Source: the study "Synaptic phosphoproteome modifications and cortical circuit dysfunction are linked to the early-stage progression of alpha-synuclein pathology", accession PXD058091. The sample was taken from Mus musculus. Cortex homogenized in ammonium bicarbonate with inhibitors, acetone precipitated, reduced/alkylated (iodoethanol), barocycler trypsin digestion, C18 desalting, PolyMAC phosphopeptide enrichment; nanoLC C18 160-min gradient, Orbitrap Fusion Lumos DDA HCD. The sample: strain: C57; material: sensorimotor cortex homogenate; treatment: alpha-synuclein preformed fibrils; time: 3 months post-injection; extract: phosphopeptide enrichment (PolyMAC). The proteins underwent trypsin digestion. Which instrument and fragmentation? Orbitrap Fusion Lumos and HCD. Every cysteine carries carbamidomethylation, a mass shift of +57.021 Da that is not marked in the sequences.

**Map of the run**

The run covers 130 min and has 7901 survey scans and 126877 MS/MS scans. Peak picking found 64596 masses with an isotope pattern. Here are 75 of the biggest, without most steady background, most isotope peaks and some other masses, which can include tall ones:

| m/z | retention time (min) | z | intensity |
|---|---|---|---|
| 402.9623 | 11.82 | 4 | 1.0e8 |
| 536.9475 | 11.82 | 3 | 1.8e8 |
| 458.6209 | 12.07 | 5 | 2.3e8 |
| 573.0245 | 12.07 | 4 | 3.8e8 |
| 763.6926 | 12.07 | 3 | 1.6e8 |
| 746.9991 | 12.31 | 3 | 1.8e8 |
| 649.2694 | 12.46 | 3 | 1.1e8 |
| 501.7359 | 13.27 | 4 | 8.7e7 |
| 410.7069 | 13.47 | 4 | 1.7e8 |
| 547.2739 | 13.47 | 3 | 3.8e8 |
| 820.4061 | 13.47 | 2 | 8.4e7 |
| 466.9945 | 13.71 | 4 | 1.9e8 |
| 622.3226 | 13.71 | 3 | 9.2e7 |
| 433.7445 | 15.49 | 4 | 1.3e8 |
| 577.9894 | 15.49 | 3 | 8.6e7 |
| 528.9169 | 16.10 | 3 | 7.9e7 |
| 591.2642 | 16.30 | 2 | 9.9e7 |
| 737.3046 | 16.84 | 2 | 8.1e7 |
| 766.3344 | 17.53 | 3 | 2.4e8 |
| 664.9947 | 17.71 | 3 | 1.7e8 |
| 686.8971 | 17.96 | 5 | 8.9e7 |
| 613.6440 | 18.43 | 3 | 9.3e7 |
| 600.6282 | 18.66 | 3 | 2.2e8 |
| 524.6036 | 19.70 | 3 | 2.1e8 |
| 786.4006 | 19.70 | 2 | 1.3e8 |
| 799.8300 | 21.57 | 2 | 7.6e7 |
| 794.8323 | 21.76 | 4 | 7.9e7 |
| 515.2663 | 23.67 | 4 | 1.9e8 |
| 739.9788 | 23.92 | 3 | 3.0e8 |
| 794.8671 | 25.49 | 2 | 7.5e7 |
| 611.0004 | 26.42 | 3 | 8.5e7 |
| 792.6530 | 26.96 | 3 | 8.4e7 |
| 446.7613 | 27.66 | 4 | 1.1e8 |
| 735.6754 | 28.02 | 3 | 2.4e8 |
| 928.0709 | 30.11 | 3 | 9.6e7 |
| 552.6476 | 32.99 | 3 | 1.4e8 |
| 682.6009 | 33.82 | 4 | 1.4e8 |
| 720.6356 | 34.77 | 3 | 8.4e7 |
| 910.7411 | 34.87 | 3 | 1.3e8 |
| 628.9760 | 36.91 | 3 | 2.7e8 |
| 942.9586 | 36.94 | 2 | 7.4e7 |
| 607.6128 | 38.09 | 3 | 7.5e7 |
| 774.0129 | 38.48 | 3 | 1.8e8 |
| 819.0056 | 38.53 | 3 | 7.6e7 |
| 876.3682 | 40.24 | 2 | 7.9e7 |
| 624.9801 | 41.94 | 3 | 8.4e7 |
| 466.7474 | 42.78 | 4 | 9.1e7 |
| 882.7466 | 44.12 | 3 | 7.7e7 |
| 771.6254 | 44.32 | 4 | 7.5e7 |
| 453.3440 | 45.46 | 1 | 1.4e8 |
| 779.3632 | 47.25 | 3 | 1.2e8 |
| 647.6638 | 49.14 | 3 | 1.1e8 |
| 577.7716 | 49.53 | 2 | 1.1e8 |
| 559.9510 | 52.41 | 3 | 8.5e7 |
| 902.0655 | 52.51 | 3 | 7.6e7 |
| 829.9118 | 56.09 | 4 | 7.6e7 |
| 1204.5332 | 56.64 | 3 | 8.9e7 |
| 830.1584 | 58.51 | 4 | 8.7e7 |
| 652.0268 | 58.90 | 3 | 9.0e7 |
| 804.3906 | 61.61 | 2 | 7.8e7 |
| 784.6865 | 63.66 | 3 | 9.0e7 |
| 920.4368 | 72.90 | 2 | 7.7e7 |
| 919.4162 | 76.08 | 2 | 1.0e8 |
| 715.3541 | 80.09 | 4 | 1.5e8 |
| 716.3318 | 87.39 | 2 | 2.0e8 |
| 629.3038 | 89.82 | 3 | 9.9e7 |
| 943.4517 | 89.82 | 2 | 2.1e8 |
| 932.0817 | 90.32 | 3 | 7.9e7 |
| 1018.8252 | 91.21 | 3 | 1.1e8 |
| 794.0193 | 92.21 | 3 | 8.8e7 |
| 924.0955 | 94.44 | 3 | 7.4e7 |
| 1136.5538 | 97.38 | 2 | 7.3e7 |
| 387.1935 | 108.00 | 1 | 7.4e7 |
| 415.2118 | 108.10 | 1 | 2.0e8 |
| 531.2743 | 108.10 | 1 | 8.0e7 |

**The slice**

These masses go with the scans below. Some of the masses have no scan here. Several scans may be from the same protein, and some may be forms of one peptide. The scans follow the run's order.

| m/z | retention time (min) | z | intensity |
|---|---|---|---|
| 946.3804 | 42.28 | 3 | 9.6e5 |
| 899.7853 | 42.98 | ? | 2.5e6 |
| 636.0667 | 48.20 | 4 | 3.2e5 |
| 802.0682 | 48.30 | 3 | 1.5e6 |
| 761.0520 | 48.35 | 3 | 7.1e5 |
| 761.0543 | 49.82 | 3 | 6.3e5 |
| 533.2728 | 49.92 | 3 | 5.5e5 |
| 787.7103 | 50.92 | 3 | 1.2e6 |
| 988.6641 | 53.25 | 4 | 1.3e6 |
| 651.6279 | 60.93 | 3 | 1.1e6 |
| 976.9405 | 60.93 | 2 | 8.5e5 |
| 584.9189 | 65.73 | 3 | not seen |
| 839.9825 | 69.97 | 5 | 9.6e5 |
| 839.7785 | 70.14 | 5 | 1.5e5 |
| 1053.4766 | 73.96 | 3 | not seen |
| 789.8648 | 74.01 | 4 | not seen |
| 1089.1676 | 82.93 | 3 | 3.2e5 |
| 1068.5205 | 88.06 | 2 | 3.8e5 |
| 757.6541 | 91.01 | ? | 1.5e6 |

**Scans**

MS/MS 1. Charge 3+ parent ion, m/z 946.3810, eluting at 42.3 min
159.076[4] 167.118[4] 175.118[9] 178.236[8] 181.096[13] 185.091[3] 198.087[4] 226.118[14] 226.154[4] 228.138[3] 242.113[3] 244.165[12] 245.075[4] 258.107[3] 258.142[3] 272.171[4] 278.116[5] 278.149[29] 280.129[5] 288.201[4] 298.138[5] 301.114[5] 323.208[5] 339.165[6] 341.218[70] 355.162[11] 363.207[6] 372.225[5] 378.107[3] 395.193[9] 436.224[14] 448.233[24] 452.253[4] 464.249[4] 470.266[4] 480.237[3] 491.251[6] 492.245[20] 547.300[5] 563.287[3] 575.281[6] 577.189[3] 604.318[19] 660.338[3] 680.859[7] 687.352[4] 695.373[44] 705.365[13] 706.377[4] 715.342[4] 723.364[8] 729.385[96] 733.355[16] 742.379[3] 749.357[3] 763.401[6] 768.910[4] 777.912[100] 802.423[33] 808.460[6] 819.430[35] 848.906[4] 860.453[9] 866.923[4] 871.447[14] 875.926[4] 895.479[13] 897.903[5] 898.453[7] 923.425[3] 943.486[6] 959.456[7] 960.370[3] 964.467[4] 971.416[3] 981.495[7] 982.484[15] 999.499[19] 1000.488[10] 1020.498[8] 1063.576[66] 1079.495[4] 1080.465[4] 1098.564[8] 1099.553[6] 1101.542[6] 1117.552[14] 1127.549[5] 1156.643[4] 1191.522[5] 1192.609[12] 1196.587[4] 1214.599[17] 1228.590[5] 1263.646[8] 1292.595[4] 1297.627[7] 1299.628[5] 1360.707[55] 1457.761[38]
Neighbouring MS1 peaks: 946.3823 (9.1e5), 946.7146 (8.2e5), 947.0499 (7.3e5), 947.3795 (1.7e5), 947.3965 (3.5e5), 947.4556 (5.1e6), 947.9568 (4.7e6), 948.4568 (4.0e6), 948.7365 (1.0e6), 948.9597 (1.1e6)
Matches:
1) MGSDGESDQASGTSSDEVQS[Phospho]PTGVCLR	0.90
What each peak is: [(175.118, "y1"), (288.201, "y2"), (436.224, "y8-98(2+)"), (448.233, "y3"), (547.300, "y4"), (577.189, "b6"), (604.318, "y5"), (687.352, "y6-18"), (705.365, "y6"), (715.342, "y13-98(2+)"), (802.423, "y7"), (871.447, "y8-98"), (999.499, "y9-98"), (1080.465, "y9-17"), (1098.564, "y10-98")]

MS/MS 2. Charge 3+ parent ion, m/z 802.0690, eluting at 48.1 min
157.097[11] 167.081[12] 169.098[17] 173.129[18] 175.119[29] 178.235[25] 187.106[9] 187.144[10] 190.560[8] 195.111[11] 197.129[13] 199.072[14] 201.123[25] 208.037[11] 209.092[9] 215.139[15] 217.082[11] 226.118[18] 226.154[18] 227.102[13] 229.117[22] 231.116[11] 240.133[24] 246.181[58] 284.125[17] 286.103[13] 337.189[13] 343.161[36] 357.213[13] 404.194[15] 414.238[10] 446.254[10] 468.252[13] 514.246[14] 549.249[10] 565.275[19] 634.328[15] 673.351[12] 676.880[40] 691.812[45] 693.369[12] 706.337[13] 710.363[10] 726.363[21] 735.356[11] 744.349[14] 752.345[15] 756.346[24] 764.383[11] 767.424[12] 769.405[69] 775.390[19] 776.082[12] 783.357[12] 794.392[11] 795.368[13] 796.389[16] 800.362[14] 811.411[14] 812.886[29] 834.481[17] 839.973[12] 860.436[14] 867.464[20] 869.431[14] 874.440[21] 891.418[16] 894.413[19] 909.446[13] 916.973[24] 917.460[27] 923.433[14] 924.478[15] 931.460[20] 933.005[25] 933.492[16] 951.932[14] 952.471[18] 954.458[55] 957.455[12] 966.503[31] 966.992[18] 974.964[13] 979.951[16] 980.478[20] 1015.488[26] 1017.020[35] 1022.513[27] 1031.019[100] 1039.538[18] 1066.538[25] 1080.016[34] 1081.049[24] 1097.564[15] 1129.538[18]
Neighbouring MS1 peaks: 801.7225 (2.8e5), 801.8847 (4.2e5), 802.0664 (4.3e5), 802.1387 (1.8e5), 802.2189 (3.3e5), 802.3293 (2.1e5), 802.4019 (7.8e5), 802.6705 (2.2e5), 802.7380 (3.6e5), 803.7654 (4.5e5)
Matches:
1) LDNVGETRS[Phospho]PQDRSPILAEVK	0.90
2) LDNVGET[Phospho]RSPQDRSPILAEVK	0.05
The fragments leave the site open.
What each peak is for the first candidate: [(201.123, "a2"), (229.117, "b2"), (246.181, "y2"), (343.161, "b3"), (357.213, "y3-18"), (446.254, "y4"), (676.880, "y12(2+)"), (769.405, "precursor-98(3+)"), (796.389, "precursor-17(3+)"), (839.973, "y15-98(2+)"), (874.440, "b16-98(2+)"), (923.433, "b16(2+)"), (933.005, "y17-98(2+)"), (954.458, "b9-98"), (966.503, "b18-98(2+)"), (1015.488, "b18(2+)"), (1022.513, "y18-18(2+)"), (1031.019, "b19-98(2+)"), (1039.538, "y19-98(2+)"), (1080.016, "b19(2+)"), (1129.538, "b20(2+)")]

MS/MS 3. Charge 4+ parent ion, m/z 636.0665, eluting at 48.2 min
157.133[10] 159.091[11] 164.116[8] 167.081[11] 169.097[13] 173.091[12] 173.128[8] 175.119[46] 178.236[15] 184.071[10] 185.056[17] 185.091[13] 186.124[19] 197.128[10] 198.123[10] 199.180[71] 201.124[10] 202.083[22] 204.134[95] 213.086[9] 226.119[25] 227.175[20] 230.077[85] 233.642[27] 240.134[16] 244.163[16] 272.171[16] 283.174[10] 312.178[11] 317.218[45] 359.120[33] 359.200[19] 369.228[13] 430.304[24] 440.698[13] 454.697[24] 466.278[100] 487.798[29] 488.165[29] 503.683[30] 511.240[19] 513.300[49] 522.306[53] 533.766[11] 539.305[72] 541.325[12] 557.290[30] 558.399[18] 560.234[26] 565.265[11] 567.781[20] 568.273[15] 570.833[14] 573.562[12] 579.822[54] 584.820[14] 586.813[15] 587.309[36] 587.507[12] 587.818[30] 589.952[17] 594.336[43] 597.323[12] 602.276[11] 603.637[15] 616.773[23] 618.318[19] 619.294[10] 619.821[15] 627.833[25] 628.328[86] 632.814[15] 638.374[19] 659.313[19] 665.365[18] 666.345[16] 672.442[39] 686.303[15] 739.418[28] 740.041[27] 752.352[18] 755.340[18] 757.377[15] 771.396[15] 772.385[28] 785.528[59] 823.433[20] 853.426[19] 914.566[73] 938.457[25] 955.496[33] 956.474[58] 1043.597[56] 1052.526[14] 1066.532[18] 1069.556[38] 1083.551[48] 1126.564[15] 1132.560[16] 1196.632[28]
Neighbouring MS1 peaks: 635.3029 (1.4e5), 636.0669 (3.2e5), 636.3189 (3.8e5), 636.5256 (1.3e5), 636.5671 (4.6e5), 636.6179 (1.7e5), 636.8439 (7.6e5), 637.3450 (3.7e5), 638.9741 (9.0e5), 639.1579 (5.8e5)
Matches:
1) ILATEDRS[Phospho]EHLIQTDTVNLHR	0.55
2) ILAT[Phospho]EDRSEHLIQTDTVNLHR	0.45
The fragments leave the site open.
What each peak is for the first candidate: [(175.119, "y1"), (199.180, "a2"), (227.175, "b2"), (312.178, "y2"), (533.766, "y9-17(2+)"), (539.305, "y4"), (567.781, "b10-98(2+)"), (616.773, "b10(2+)"), (638.374, "y5"), (739.418, "y6"), (955.496, "y8"), (1066.532, "y9-17"), (1083.551, "y9"), (1196.632, "y10")]

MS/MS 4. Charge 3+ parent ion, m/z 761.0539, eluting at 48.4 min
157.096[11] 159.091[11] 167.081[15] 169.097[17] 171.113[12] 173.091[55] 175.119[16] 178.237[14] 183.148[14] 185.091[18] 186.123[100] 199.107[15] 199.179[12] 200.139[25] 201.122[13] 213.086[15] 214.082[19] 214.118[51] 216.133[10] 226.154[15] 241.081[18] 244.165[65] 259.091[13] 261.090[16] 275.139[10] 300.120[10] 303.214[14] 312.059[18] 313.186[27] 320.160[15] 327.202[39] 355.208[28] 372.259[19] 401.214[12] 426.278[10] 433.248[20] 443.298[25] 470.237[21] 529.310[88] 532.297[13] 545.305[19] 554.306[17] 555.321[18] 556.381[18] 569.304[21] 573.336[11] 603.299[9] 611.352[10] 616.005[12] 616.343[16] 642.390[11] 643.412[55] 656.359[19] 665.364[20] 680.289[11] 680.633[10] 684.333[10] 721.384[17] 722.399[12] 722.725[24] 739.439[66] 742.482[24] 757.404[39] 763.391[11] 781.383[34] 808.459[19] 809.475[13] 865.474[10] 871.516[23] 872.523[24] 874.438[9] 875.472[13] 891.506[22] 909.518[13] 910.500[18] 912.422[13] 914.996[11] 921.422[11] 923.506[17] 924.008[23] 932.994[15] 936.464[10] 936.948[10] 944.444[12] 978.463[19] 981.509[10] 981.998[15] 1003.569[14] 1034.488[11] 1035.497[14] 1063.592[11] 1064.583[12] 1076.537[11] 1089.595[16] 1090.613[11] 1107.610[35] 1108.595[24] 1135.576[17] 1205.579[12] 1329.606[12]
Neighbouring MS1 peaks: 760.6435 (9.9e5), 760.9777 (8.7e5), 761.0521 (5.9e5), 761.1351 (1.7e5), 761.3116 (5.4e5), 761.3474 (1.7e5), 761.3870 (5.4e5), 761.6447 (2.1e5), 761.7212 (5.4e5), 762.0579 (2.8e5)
Matches:
1) TAFPSKLETTPTTS[Phospho]PLPERK	0.90
What each peak is: [(173.091, "b2"), (303.214, "y2"), (313.186, "y5-17(2+)"), (320.160, "b3"), (529.310, "y4"), (554.306, "y10-98(2+)"), (603.299, "y10(2+)"), (642.390, "y5"), (739.439, "y6"), (808.459, "y7-98"), (909.518, "y8-98"), (981.509, "y17(2+)"), (1107.610, "y10-98"), (1205.579, "y10")]

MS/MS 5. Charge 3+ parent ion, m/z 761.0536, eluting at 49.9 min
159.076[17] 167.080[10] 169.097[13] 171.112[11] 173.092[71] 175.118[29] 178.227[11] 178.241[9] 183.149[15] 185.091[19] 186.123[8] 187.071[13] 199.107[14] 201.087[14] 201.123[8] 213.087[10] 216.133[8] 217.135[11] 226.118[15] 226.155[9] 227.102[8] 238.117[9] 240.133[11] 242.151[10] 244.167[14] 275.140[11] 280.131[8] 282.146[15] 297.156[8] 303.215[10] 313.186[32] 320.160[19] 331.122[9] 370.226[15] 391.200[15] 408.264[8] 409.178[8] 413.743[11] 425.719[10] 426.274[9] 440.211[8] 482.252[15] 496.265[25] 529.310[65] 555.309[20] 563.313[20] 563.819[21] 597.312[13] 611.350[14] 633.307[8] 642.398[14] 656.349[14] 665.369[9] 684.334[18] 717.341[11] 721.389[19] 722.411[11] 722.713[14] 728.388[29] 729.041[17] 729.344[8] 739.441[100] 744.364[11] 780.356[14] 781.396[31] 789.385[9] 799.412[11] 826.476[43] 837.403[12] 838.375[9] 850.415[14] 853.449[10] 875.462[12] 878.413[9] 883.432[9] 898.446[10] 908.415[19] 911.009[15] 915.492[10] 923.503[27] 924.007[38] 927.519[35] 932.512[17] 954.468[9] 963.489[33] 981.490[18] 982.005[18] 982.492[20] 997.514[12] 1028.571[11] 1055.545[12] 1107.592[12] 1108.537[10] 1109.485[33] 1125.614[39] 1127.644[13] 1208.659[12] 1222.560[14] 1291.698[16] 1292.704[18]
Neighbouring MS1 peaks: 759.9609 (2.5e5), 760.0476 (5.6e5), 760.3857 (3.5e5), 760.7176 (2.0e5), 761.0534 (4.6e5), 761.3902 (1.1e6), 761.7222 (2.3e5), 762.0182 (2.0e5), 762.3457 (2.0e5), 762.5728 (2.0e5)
The same precursor as scan 4, but 2 min later. A modification may sit on another residue here, which would move the fragments between the two sites. Shared peaks include scan 4's b2, b3, y2, y4, y5, y6 and y17(2+).
Matches:
1) TAFPSKLETT[Phospho]PTTSPLPERK	0.85
2) TAFPS[Phospho]KLETTPTTSPLPERK	0.05
3) TAFPSKLET[Phospho]TPTTSPLPERK	0.05
The fragments leave the site open.
What each peak is for the first candidate: [(173.092, "b2"), (303.215, "y2"), (313.186, "y5-17(2+)"), (320.160, "b3"), (370.226, "y6(2+)"), (413.743, "y7(2+)"), (529.310, "y4"), (555.309, "int PSKLE"), (563.313, "y10(2+)"), (563.819, "y10(2+) iso1"), (642.398, "y5"), (722.411, "y6-17"), (728.388, "precursor-98(3+)"), (739.441, "y6"), (826.476, "y7"), (927.519, "y8"), (932.512, "y17-98(2+)"), (981.490, "y17(2+)"), (1028.571, "y9"), (1125.614, "y10"), (1208.659, "y11-98")]

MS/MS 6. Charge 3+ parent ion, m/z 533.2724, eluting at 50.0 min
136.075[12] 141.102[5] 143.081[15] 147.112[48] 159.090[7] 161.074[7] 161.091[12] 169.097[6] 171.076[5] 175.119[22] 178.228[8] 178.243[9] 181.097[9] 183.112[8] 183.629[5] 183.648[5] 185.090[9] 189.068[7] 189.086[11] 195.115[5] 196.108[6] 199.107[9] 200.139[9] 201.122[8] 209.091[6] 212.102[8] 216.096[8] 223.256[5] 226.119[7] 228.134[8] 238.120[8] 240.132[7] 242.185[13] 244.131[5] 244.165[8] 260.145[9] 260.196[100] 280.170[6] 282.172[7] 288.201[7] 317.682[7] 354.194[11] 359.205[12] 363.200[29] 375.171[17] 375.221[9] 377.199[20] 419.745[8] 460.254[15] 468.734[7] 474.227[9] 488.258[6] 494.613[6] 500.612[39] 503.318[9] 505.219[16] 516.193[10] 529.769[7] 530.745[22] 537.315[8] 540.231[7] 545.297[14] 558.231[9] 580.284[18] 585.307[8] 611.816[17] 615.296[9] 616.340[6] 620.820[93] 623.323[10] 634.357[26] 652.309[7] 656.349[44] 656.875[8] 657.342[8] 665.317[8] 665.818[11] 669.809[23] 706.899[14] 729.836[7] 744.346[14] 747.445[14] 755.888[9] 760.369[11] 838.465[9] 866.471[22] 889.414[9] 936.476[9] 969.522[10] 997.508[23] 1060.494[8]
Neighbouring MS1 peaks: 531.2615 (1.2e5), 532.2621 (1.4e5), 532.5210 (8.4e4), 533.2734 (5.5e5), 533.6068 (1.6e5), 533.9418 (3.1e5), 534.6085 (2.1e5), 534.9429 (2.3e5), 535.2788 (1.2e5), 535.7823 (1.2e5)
Matches:
1) STERLS[Phospho]PLMKDIK	0.99
What each peak is: [(147.112, "y1"), (161.091, "a2"), (171.076, "b2-18"), (189.086, "b2"), (242.185, "y2-18"), (260.196, "y2"), (317.682, "y5(2+)"), (375.171, "int MKD"), (375.221, "y3"), (377.199, "b7-98(2+)"), (474.227, "b4"), (500.612, "precursor-98(3+)"), (503.318, "y4"), (585.307, "int PLMKD"), (620.820, "b11-98(2+)"), (634.357, "y5"), (669.809, "b11(2+)"), (706.899, "y12-98(2+)"), (747.445, "y6"), (755.888, "y12(2+)"), (866.471, "b8-98"), (997.508, "b9-98")]

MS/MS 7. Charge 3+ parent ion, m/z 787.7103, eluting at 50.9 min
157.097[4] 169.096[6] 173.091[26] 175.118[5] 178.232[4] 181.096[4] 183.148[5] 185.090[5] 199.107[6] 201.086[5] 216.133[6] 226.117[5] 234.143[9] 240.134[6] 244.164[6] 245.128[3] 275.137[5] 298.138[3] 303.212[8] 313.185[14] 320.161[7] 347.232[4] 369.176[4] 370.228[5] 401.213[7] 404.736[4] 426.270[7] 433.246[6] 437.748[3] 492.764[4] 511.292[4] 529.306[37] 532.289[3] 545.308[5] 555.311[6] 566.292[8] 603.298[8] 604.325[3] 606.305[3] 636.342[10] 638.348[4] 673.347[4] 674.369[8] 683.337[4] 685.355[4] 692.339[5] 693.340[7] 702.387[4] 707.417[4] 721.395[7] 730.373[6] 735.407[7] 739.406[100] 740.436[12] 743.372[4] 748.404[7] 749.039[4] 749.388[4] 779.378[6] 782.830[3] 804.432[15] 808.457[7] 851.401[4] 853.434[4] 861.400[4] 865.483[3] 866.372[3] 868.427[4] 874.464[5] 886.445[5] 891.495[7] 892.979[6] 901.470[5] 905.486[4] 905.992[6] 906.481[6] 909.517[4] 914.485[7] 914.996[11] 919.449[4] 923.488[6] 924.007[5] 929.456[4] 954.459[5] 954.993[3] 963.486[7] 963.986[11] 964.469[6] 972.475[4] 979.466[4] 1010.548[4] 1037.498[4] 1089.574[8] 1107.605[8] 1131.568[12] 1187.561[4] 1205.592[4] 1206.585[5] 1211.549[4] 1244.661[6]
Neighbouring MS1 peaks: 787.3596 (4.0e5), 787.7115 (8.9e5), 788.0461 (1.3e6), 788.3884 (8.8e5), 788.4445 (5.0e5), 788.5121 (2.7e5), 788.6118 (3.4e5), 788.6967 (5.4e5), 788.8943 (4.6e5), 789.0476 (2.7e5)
Relative to scan 4, this peptide measures about 79.97 Da heavier. Shared peaks include that scan's b2, b3, y2, y4, y10 and y10(2+).
Matches:
1) TAFPSKLETT[Phospho]PTTS[Phospho]PLPERK	0.80
2) TAFPSKLET[Phospho]TPTTS[Phospho]PLPERK	0.15
The fragments leave the site open.
What each peak is for the first candidate: [(173.091, "b2"), (303.212, "y2"), (313.185, "y5-17(2+)"), (320.161, "b3"), (370.228, "y6(2+)"), (404.736, "y7-98(2+)"), (426.270, "int PSKL"), (511.292, "y4-18"), (529.306, "y4"), (555.311, "int PSKLE"), (603.298, "y10(2+)"), (808.457, "y7-98"), (874.464, "b8"), (909.517, "y8-98"), (1010.548, "y9-98"), (1107.605, "y10-98"), (1187.561, "y10-18"), (1205.592, "y10")]

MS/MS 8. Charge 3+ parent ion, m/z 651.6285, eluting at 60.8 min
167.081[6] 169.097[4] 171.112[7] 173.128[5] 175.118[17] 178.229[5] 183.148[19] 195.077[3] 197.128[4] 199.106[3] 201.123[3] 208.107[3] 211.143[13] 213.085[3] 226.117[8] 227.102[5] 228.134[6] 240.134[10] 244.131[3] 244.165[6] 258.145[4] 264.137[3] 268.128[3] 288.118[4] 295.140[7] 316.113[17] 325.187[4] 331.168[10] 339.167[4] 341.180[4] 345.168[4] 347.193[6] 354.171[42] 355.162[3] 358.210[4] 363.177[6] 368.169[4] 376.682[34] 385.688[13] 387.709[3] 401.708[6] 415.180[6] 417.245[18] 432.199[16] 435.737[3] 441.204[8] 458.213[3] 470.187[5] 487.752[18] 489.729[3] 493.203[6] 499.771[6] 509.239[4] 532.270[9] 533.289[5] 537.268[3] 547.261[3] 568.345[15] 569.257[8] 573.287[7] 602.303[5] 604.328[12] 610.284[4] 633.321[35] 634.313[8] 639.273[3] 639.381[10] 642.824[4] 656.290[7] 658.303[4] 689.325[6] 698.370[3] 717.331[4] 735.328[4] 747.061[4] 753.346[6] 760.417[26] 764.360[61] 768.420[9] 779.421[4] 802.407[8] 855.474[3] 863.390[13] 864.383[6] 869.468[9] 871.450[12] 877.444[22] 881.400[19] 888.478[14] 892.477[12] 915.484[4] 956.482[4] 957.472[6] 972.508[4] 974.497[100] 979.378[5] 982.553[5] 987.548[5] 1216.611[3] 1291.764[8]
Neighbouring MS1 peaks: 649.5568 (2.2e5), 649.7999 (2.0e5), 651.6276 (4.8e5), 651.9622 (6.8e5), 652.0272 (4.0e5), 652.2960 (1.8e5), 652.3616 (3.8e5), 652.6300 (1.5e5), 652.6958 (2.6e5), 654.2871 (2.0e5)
Matches:
1) EKDDVS[Phospho]PQPLMTDLER	0.99
What each peak is: [(175.118, "y1"), (240.134, "b2-18"), (258.145, "b2"), (355.162, "b3-18"), (417.245, "y3"), (441.204, "b8-98(2+)"), (470.187, "b4-18"), (487.752, "y8(2+)"), (489.729, "b9-98(2+)"), (532.270, "y4"), (569.257, "b5-18"), (633.321, "y5"), (656.290, "b6-98"), (753.346, "b7-98"), (764.360, "y6"), (877.444, "y7"), (881.400, "b8-98"), (956.482, "y8-18"), (957.472, "y8-17"), (974.497, "y8"), (979.378, "b8")]

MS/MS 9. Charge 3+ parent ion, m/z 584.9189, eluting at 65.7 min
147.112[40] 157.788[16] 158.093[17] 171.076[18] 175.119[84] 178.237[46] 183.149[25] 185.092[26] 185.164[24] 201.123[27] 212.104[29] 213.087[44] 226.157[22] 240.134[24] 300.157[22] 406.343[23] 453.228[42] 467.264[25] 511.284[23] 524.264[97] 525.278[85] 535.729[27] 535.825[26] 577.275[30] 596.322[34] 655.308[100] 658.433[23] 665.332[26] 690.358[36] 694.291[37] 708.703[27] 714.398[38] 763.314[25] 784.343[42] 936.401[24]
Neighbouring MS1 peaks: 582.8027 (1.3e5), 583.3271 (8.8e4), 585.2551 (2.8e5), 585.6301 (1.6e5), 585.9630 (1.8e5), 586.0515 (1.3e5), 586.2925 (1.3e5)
Matches:
1) RADS[Phospho]LASSTEMAMFR	0.99
What each peak is: [(158.093, "y1-17"), (175.119, "y1"), (453.228, "y3"), (524.264, "y4"), (525.278, "b5-98"), (596.322, "b6-98"), (655.308, "y5"), (694.291, "b6"), (763.314, "y13(2+)"), (784.343, "y6")]

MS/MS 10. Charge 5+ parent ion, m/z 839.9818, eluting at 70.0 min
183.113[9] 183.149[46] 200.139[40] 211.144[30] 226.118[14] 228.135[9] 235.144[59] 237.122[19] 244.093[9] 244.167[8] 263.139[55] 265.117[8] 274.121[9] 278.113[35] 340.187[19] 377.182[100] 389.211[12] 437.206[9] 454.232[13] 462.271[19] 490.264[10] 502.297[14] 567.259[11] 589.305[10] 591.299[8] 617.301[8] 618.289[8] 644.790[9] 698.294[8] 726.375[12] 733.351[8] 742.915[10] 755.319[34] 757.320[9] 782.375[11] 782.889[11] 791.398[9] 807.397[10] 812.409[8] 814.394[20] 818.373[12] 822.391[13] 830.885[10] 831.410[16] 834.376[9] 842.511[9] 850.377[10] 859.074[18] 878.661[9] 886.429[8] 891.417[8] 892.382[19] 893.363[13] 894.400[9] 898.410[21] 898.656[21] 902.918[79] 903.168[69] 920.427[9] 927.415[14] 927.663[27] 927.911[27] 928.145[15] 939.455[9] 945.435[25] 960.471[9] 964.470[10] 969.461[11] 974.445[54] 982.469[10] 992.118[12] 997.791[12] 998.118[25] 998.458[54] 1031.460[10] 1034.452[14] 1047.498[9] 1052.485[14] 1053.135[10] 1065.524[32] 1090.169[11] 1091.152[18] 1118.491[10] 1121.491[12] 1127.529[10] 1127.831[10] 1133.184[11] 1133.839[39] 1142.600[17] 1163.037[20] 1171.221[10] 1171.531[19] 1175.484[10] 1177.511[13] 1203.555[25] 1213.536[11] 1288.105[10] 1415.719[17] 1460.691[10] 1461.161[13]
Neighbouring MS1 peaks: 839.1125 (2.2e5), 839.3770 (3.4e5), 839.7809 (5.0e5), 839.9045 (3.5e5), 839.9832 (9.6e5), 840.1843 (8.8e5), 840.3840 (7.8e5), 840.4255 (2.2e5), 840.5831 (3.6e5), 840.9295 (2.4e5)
Matches:
1) VYNIPLENY[Phospho]ASGSDHLGSHERPDKFLGPEHGMSSMSR as its M+1 isotope	0.55
2) VYNIPLENYAS[Phospho]GSDHLGSHERPDKFLGPEHGMSSMSR as its M+1 isotope	0.15
3) VYNIPLENYASGS[Phospho]DHLGSHERPDKFLGPEHGMSSMSR as its M+1 isotope	0.15
4) VYNIPLENYASGSDHLGS[Phospho]HERPDKFLGPEHGMSSMSR as its M+1 isotope	0.05
The fragments leave the site open.
What each peak is for the first candidate: [(235.144, "a2"), (263.139, "b2"), (340.187, "int PLE"), (377.182, "b3"), (454.232, "int PLEN"), (462.271, "a4"), (490.264, "b4"), (567.259, "y5"), (644.790, "y12(2+)"), (698.294, "y6"), (733.351, "y19(3+)"), (755.319, "y7"), (782.375, "y14(2+)"), (812.409, "b7-17"), (830.885, "y15-18(2+)"), (892.382, "y8"), (927.415, "b16(2+)"), (927.911, "b16(2+) iso1"), (1118.491, "y10"), (1163.037, "y21-17(2+)"), (1171.531, "y21(2+)"), (1175.484, "y11"), (1288.105, "y23-17(2+)"), (1460.691, "y27-18(2+)"), (1461.161, "y27-17(2+)")]

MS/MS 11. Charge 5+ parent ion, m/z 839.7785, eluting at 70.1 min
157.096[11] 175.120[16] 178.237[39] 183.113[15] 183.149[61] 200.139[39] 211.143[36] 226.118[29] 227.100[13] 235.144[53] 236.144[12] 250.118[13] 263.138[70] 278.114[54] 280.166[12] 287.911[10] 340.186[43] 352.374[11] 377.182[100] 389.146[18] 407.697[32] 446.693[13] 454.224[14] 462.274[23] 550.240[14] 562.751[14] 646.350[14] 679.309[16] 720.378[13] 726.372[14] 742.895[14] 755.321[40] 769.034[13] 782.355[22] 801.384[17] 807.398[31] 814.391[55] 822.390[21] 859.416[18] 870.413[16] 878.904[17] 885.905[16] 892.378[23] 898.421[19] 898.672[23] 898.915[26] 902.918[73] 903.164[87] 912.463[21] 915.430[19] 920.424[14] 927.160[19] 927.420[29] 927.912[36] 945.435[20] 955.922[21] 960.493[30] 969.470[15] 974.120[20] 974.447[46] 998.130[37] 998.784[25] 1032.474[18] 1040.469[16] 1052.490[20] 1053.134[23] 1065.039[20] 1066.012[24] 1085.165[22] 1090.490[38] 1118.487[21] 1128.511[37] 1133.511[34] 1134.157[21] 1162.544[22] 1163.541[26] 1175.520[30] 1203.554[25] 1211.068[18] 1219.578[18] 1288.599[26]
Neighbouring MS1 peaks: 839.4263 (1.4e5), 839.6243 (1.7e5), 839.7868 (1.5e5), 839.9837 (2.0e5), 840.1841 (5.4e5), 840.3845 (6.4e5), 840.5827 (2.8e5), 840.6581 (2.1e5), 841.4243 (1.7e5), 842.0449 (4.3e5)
Matches:
1) VYNIPLENYASGSDHLGS[Phospho]HERPDKFLGPEHGMSSMSR	0.25
2) VYNIPLENY[Phospho]ASGSDHLGSHERPDKFLGPEHGMSSMSR	0.20
3) VYNIPLENYAS[Phospho]GSDHLGSHERPDKFLGPEHGMSSMSR	0.10
4) VYNIPLENYASGS[Phospho]DHLGSHERPDKFLGPEHGMSSMSR	0.05
The fragments leave the site open.
What each peak is for the first candidate: [(175.120, "y1"), (235.144, "a2"), (263.138, "b2"), (340.186, "int PLE"), (377.182, "b3"), (446.693, "y8(2+)"), (755.321, "y7"), (878.904, "b16-17(2+)"), (892.378, "y8"), (1090.490, "y19-18(2+)"), (1118.487, "y10"), (1162.544, "y21-98(2+)"), (1288.599, "y12")]

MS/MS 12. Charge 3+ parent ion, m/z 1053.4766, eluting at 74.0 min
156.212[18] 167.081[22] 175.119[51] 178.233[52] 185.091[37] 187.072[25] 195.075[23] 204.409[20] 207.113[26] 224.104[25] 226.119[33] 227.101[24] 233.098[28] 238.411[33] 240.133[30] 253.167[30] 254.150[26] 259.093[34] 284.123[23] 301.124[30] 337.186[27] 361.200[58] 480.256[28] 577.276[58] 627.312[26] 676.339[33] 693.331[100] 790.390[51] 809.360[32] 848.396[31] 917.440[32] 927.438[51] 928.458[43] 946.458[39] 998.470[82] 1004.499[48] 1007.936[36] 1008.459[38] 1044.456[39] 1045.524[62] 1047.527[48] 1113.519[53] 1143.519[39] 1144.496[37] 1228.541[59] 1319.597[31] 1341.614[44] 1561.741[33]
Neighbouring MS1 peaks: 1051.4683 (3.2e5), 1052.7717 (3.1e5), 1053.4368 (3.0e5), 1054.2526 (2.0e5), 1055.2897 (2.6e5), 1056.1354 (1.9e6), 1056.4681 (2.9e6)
Matches:
1) AALSHS[Phospho]GSPGVVPEGN[Deamidated]GAFLDDAHNVSEWR as its M+1 isotope	0.75
2) AALSHSGS[Phospho]PGVVPEGNGAFLDDAHNVSEWR as its M+2 isotope	0.10
What each peak is for the first candidate: [(167.081, "int SP-18"), (175.119, "y1"), (185.091, "int SP"), (187.072, "int EG"), (227.101, "int PE"), (254.150, "int PGV"), (284.123, "int PEG"), (361.200, "y2"), (480.256, "b5"), (577.276, "y4"), (676.339, "y5"), (693.331, "b8-98"), (790.390, "y6"), (927.438, "y7"), (946.458, "b11-98"), (998.470, "y8"), (1007.936, "y18(2+)"), (1044.456, "b11"), (1045.524, "b12-98"), (1113.519, "y9"), (1143.519, "b12"), (1228.541, "y10"), (1341.614, "y11")]

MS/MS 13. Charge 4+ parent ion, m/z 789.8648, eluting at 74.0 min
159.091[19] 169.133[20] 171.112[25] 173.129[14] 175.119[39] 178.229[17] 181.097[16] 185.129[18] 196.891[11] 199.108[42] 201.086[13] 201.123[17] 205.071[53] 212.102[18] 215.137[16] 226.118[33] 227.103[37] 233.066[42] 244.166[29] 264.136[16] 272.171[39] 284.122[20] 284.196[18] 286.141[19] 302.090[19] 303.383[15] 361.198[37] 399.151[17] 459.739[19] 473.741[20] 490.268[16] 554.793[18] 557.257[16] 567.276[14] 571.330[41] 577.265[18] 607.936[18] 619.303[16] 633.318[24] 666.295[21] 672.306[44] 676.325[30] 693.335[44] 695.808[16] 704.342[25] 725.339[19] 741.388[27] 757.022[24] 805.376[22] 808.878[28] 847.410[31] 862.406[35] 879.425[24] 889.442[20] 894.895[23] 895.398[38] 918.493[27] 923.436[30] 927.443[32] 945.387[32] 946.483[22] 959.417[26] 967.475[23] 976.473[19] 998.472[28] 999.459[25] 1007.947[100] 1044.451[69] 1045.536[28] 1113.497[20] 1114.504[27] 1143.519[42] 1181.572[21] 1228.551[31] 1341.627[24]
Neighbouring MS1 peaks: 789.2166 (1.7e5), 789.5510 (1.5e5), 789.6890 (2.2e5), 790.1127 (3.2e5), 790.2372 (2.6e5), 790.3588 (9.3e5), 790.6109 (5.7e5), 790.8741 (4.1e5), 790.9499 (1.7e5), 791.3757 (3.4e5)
Matches:
1) AALSHSGS[Phospho]PGVVPEGNGAFLDDAHNVSEWR	0.60
2) AALSHS[Phospho]GSPGVVPEGNGAFLDDAHNVSEWR	0.15
3) AALS[Phospho]HSGSPGVVPEGNGAFLDDAHNVSEWR	0.15
The fragments leave the site open.
What each peak is for the first candidate: [(159.091, "imm. W"), (175.119, "y1"), (284.122, "int PEG"), (361.198, "y2"), (473.741, "b11-98(2+)"), (557.257, "y9(2+)"), (577.265, "y4"), (693.335, "b8-98"), (757.022, "y21(3+)"), (808.878, "y14(2+)"), (847.410, "b10-98"), (927.443, "y7"), (945.387, "b10"), (946.483, "b11-98"), (998.472, "y8"), (1044.451, "b11"), (1045.536, "b12-98"), (1113.497, "y9"), (1143.519, "b12"), (1228.551, "y10"), (1341.627, "y11")]

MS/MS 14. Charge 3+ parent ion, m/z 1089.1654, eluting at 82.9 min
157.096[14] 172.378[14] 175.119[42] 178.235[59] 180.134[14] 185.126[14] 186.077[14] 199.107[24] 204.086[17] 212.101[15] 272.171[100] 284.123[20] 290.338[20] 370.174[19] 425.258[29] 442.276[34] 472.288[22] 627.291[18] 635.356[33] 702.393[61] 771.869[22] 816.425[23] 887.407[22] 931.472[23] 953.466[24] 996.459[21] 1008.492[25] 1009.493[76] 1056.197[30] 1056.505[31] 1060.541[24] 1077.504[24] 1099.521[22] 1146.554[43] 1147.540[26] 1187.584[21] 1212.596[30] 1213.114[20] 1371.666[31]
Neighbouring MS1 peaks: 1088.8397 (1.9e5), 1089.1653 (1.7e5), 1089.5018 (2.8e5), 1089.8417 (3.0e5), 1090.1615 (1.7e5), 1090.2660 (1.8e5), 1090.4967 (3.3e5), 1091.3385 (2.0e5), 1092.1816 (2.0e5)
Matches:
1) TPSQQSNILDNGQEDVS[Phospho]PSGQWNPYPLGR as its M+1 isotope	0.35
2) TPS[Phospho]QQSNILDNGQEDVSPSGQWNPYPLGR as its M+1 isotope	0.25
3) TPSQQS[Phospho]NILDNGQEDVSPSGQWNPYPLGR as its M+1 isotope	0.15
4) T[Phospho]PSQQSNILDNGQEDVSPSGQWNPYPLGR as its M+1 isotope	0.05
The fragments leave the site open.
What each peak is for the first candidate: [(175.119, "y1"), (199.107, "b2"), (425.258, "y4-17"), (442.276, "y4"), (702.393, "y6"), (816.425, "y7"), (1187.584, "y10"), (1212.596, "y22-98(2+)"), (1371.666, "y12")]

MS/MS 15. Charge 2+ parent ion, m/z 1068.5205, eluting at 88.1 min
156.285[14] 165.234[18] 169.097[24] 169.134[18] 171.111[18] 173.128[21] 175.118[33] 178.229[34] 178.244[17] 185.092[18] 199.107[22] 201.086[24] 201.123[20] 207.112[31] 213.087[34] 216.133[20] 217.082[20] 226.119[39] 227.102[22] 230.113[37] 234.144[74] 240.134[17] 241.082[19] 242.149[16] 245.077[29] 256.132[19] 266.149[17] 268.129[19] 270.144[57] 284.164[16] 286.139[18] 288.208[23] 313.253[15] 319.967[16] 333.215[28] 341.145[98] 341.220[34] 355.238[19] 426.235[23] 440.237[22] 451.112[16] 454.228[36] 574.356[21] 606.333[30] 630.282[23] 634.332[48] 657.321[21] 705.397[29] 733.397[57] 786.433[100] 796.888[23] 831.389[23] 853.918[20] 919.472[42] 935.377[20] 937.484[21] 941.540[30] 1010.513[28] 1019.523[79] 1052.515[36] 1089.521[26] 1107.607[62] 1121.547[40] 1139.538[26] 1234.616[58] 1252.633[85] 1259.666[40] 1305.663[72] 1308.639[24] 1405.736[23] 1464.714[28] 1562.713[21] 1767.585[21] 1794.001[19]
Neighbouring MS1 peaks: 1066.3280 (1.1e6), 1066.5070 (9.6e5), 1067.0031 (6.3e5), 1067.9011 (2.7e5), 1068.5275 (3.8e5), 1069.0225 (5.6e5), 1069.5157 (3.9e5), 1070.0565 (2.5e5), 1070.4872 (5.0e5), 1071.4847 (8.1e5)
Matches:
1) SLS[Phospho]LGGHVGFDSLPDQLVSK	0.95
What each peak is: [(173.128, "a2"), (201.123, "b2"), (216.133, "y2-18"), (234.144, "y2"), (270.144, "b3-98"), (333.215, "y3"), (341.145, "int PDQ"), (341.220, "int QLV"), (454.228, "int LPDQ"), (574.356, "y5"), (634.332, "b7-98"), (733.397, "b8-98"), (786.433, "y7"), (796.888, "b16-98(2+)"), (831.389, "b8"), (919.472, "y18-98(2+)"), (937.484, "b10-98"), (1019.523, "precursor-98(2+)"), (1052.515, "b11-98"), (1139.538, "b12-98"), (1252.633, "b13-98"), (1305.663, "y12"), (1464.714, "b15-98"), (1562.713, "b15")]

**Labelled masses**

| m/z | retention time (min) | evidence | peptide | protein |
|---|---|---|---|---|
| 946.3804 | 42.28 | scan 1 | MGSDGESDQASGTSSDEVQS[Phospho]PTGVCLR | Cdk17 |
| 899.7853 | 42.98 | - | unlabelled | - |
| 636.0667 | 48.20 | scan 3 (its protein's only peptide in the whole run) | ILATEDRS[Phospho]EHLIQTDTVNLHR (site uncertain) | Rab9a (rests on one peptide) |
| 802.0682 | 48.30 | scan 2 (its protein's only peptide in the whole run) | LDNVGETRS[Phospho]PQDRSPILAEVK (site uncertain) | Kcnh1 (rests on one peptide) |
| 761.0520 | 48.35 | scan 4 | TAFPSKLETTPTTS[Phospho]PLPERK | Lrrc7 |
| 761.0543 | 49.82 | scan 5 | TAFPSKLETT[Phospho]PTTSPLPERK (site uncertain) | Lrrc7 |
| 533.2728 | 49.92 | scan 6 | STERLS[Phospho]PLMKDIK | Lrrc7 |
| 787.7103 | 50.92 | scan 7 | TAFPSKLETT[Phospho]PTTS[Phospho]PLPERK (site uncertain) | Lrrc7 |
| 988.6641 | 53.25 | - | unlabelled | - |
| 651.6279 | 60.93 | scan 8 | EKDDVS[Phospho]PQPLMTDLER | Vps13d |
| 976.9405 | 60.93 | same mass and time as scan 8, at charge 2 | EKDDVS[Phospho]PQPLMTDLER | Vps13d |
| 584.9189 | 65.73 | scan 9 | RADS[Phospho]LASSTEMAMFR | Lrrc7 |
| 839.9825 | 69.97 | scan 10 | VYNIPLENY[Phospho]ASGSDHLGSHERPDKFLGPEHGMSSMSR as its M+1 isotope (site uncertain) | Lrrc7 |
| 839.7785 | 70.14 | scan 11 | VYNIPLENYASGSDHLGS[Phospho]HERPDKFLGPEHGMSSMSR (only a guess) | Lrrc7, if the peptide is right |
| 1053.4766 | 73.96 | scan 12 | AALSHS[Phospho]GSPGVVPEGN[Deamidated]GAFLDDAHNVSEWR as its M+1 isotope (modification uncertain) | Vps13d |
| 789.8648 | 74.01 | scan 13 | AALSHSGS[Phospho]PGVVPEGNGAFLDDAHNVSEWR (site uncertain) | Vps13d |
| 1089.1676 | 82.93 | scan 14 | TPSQQSNILDNGQEDVS[Phospho]PSGQWNPYPLGR as its M+1 isotope (only a guess) | Lrrc7, if the peptide is right |
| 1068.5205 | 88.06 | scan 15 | SLS[Phospho]LGGHVGFDSLPDQLVSK | Septin8 |
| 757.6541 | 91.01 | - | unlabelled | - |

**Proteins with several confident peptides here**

- Scans 4, 5, 6, 7, 9 and 10: 4 peptides of Leucine-rich repeat-containing protein 7 (Lrrc7, Q80TE7). These scans cover residues 856-875, 928-940, 960-996 and 1115-1129 of its 1490 residues. Scans 11 and 14 may belong here too.
- Scans 8, 12 and 13: 2 peptides of Vacuolar protein sorting 13D (Vps13d, B1ART2). These scans cover residues 1134-1149 and 2913-2942 of its 4390 residues.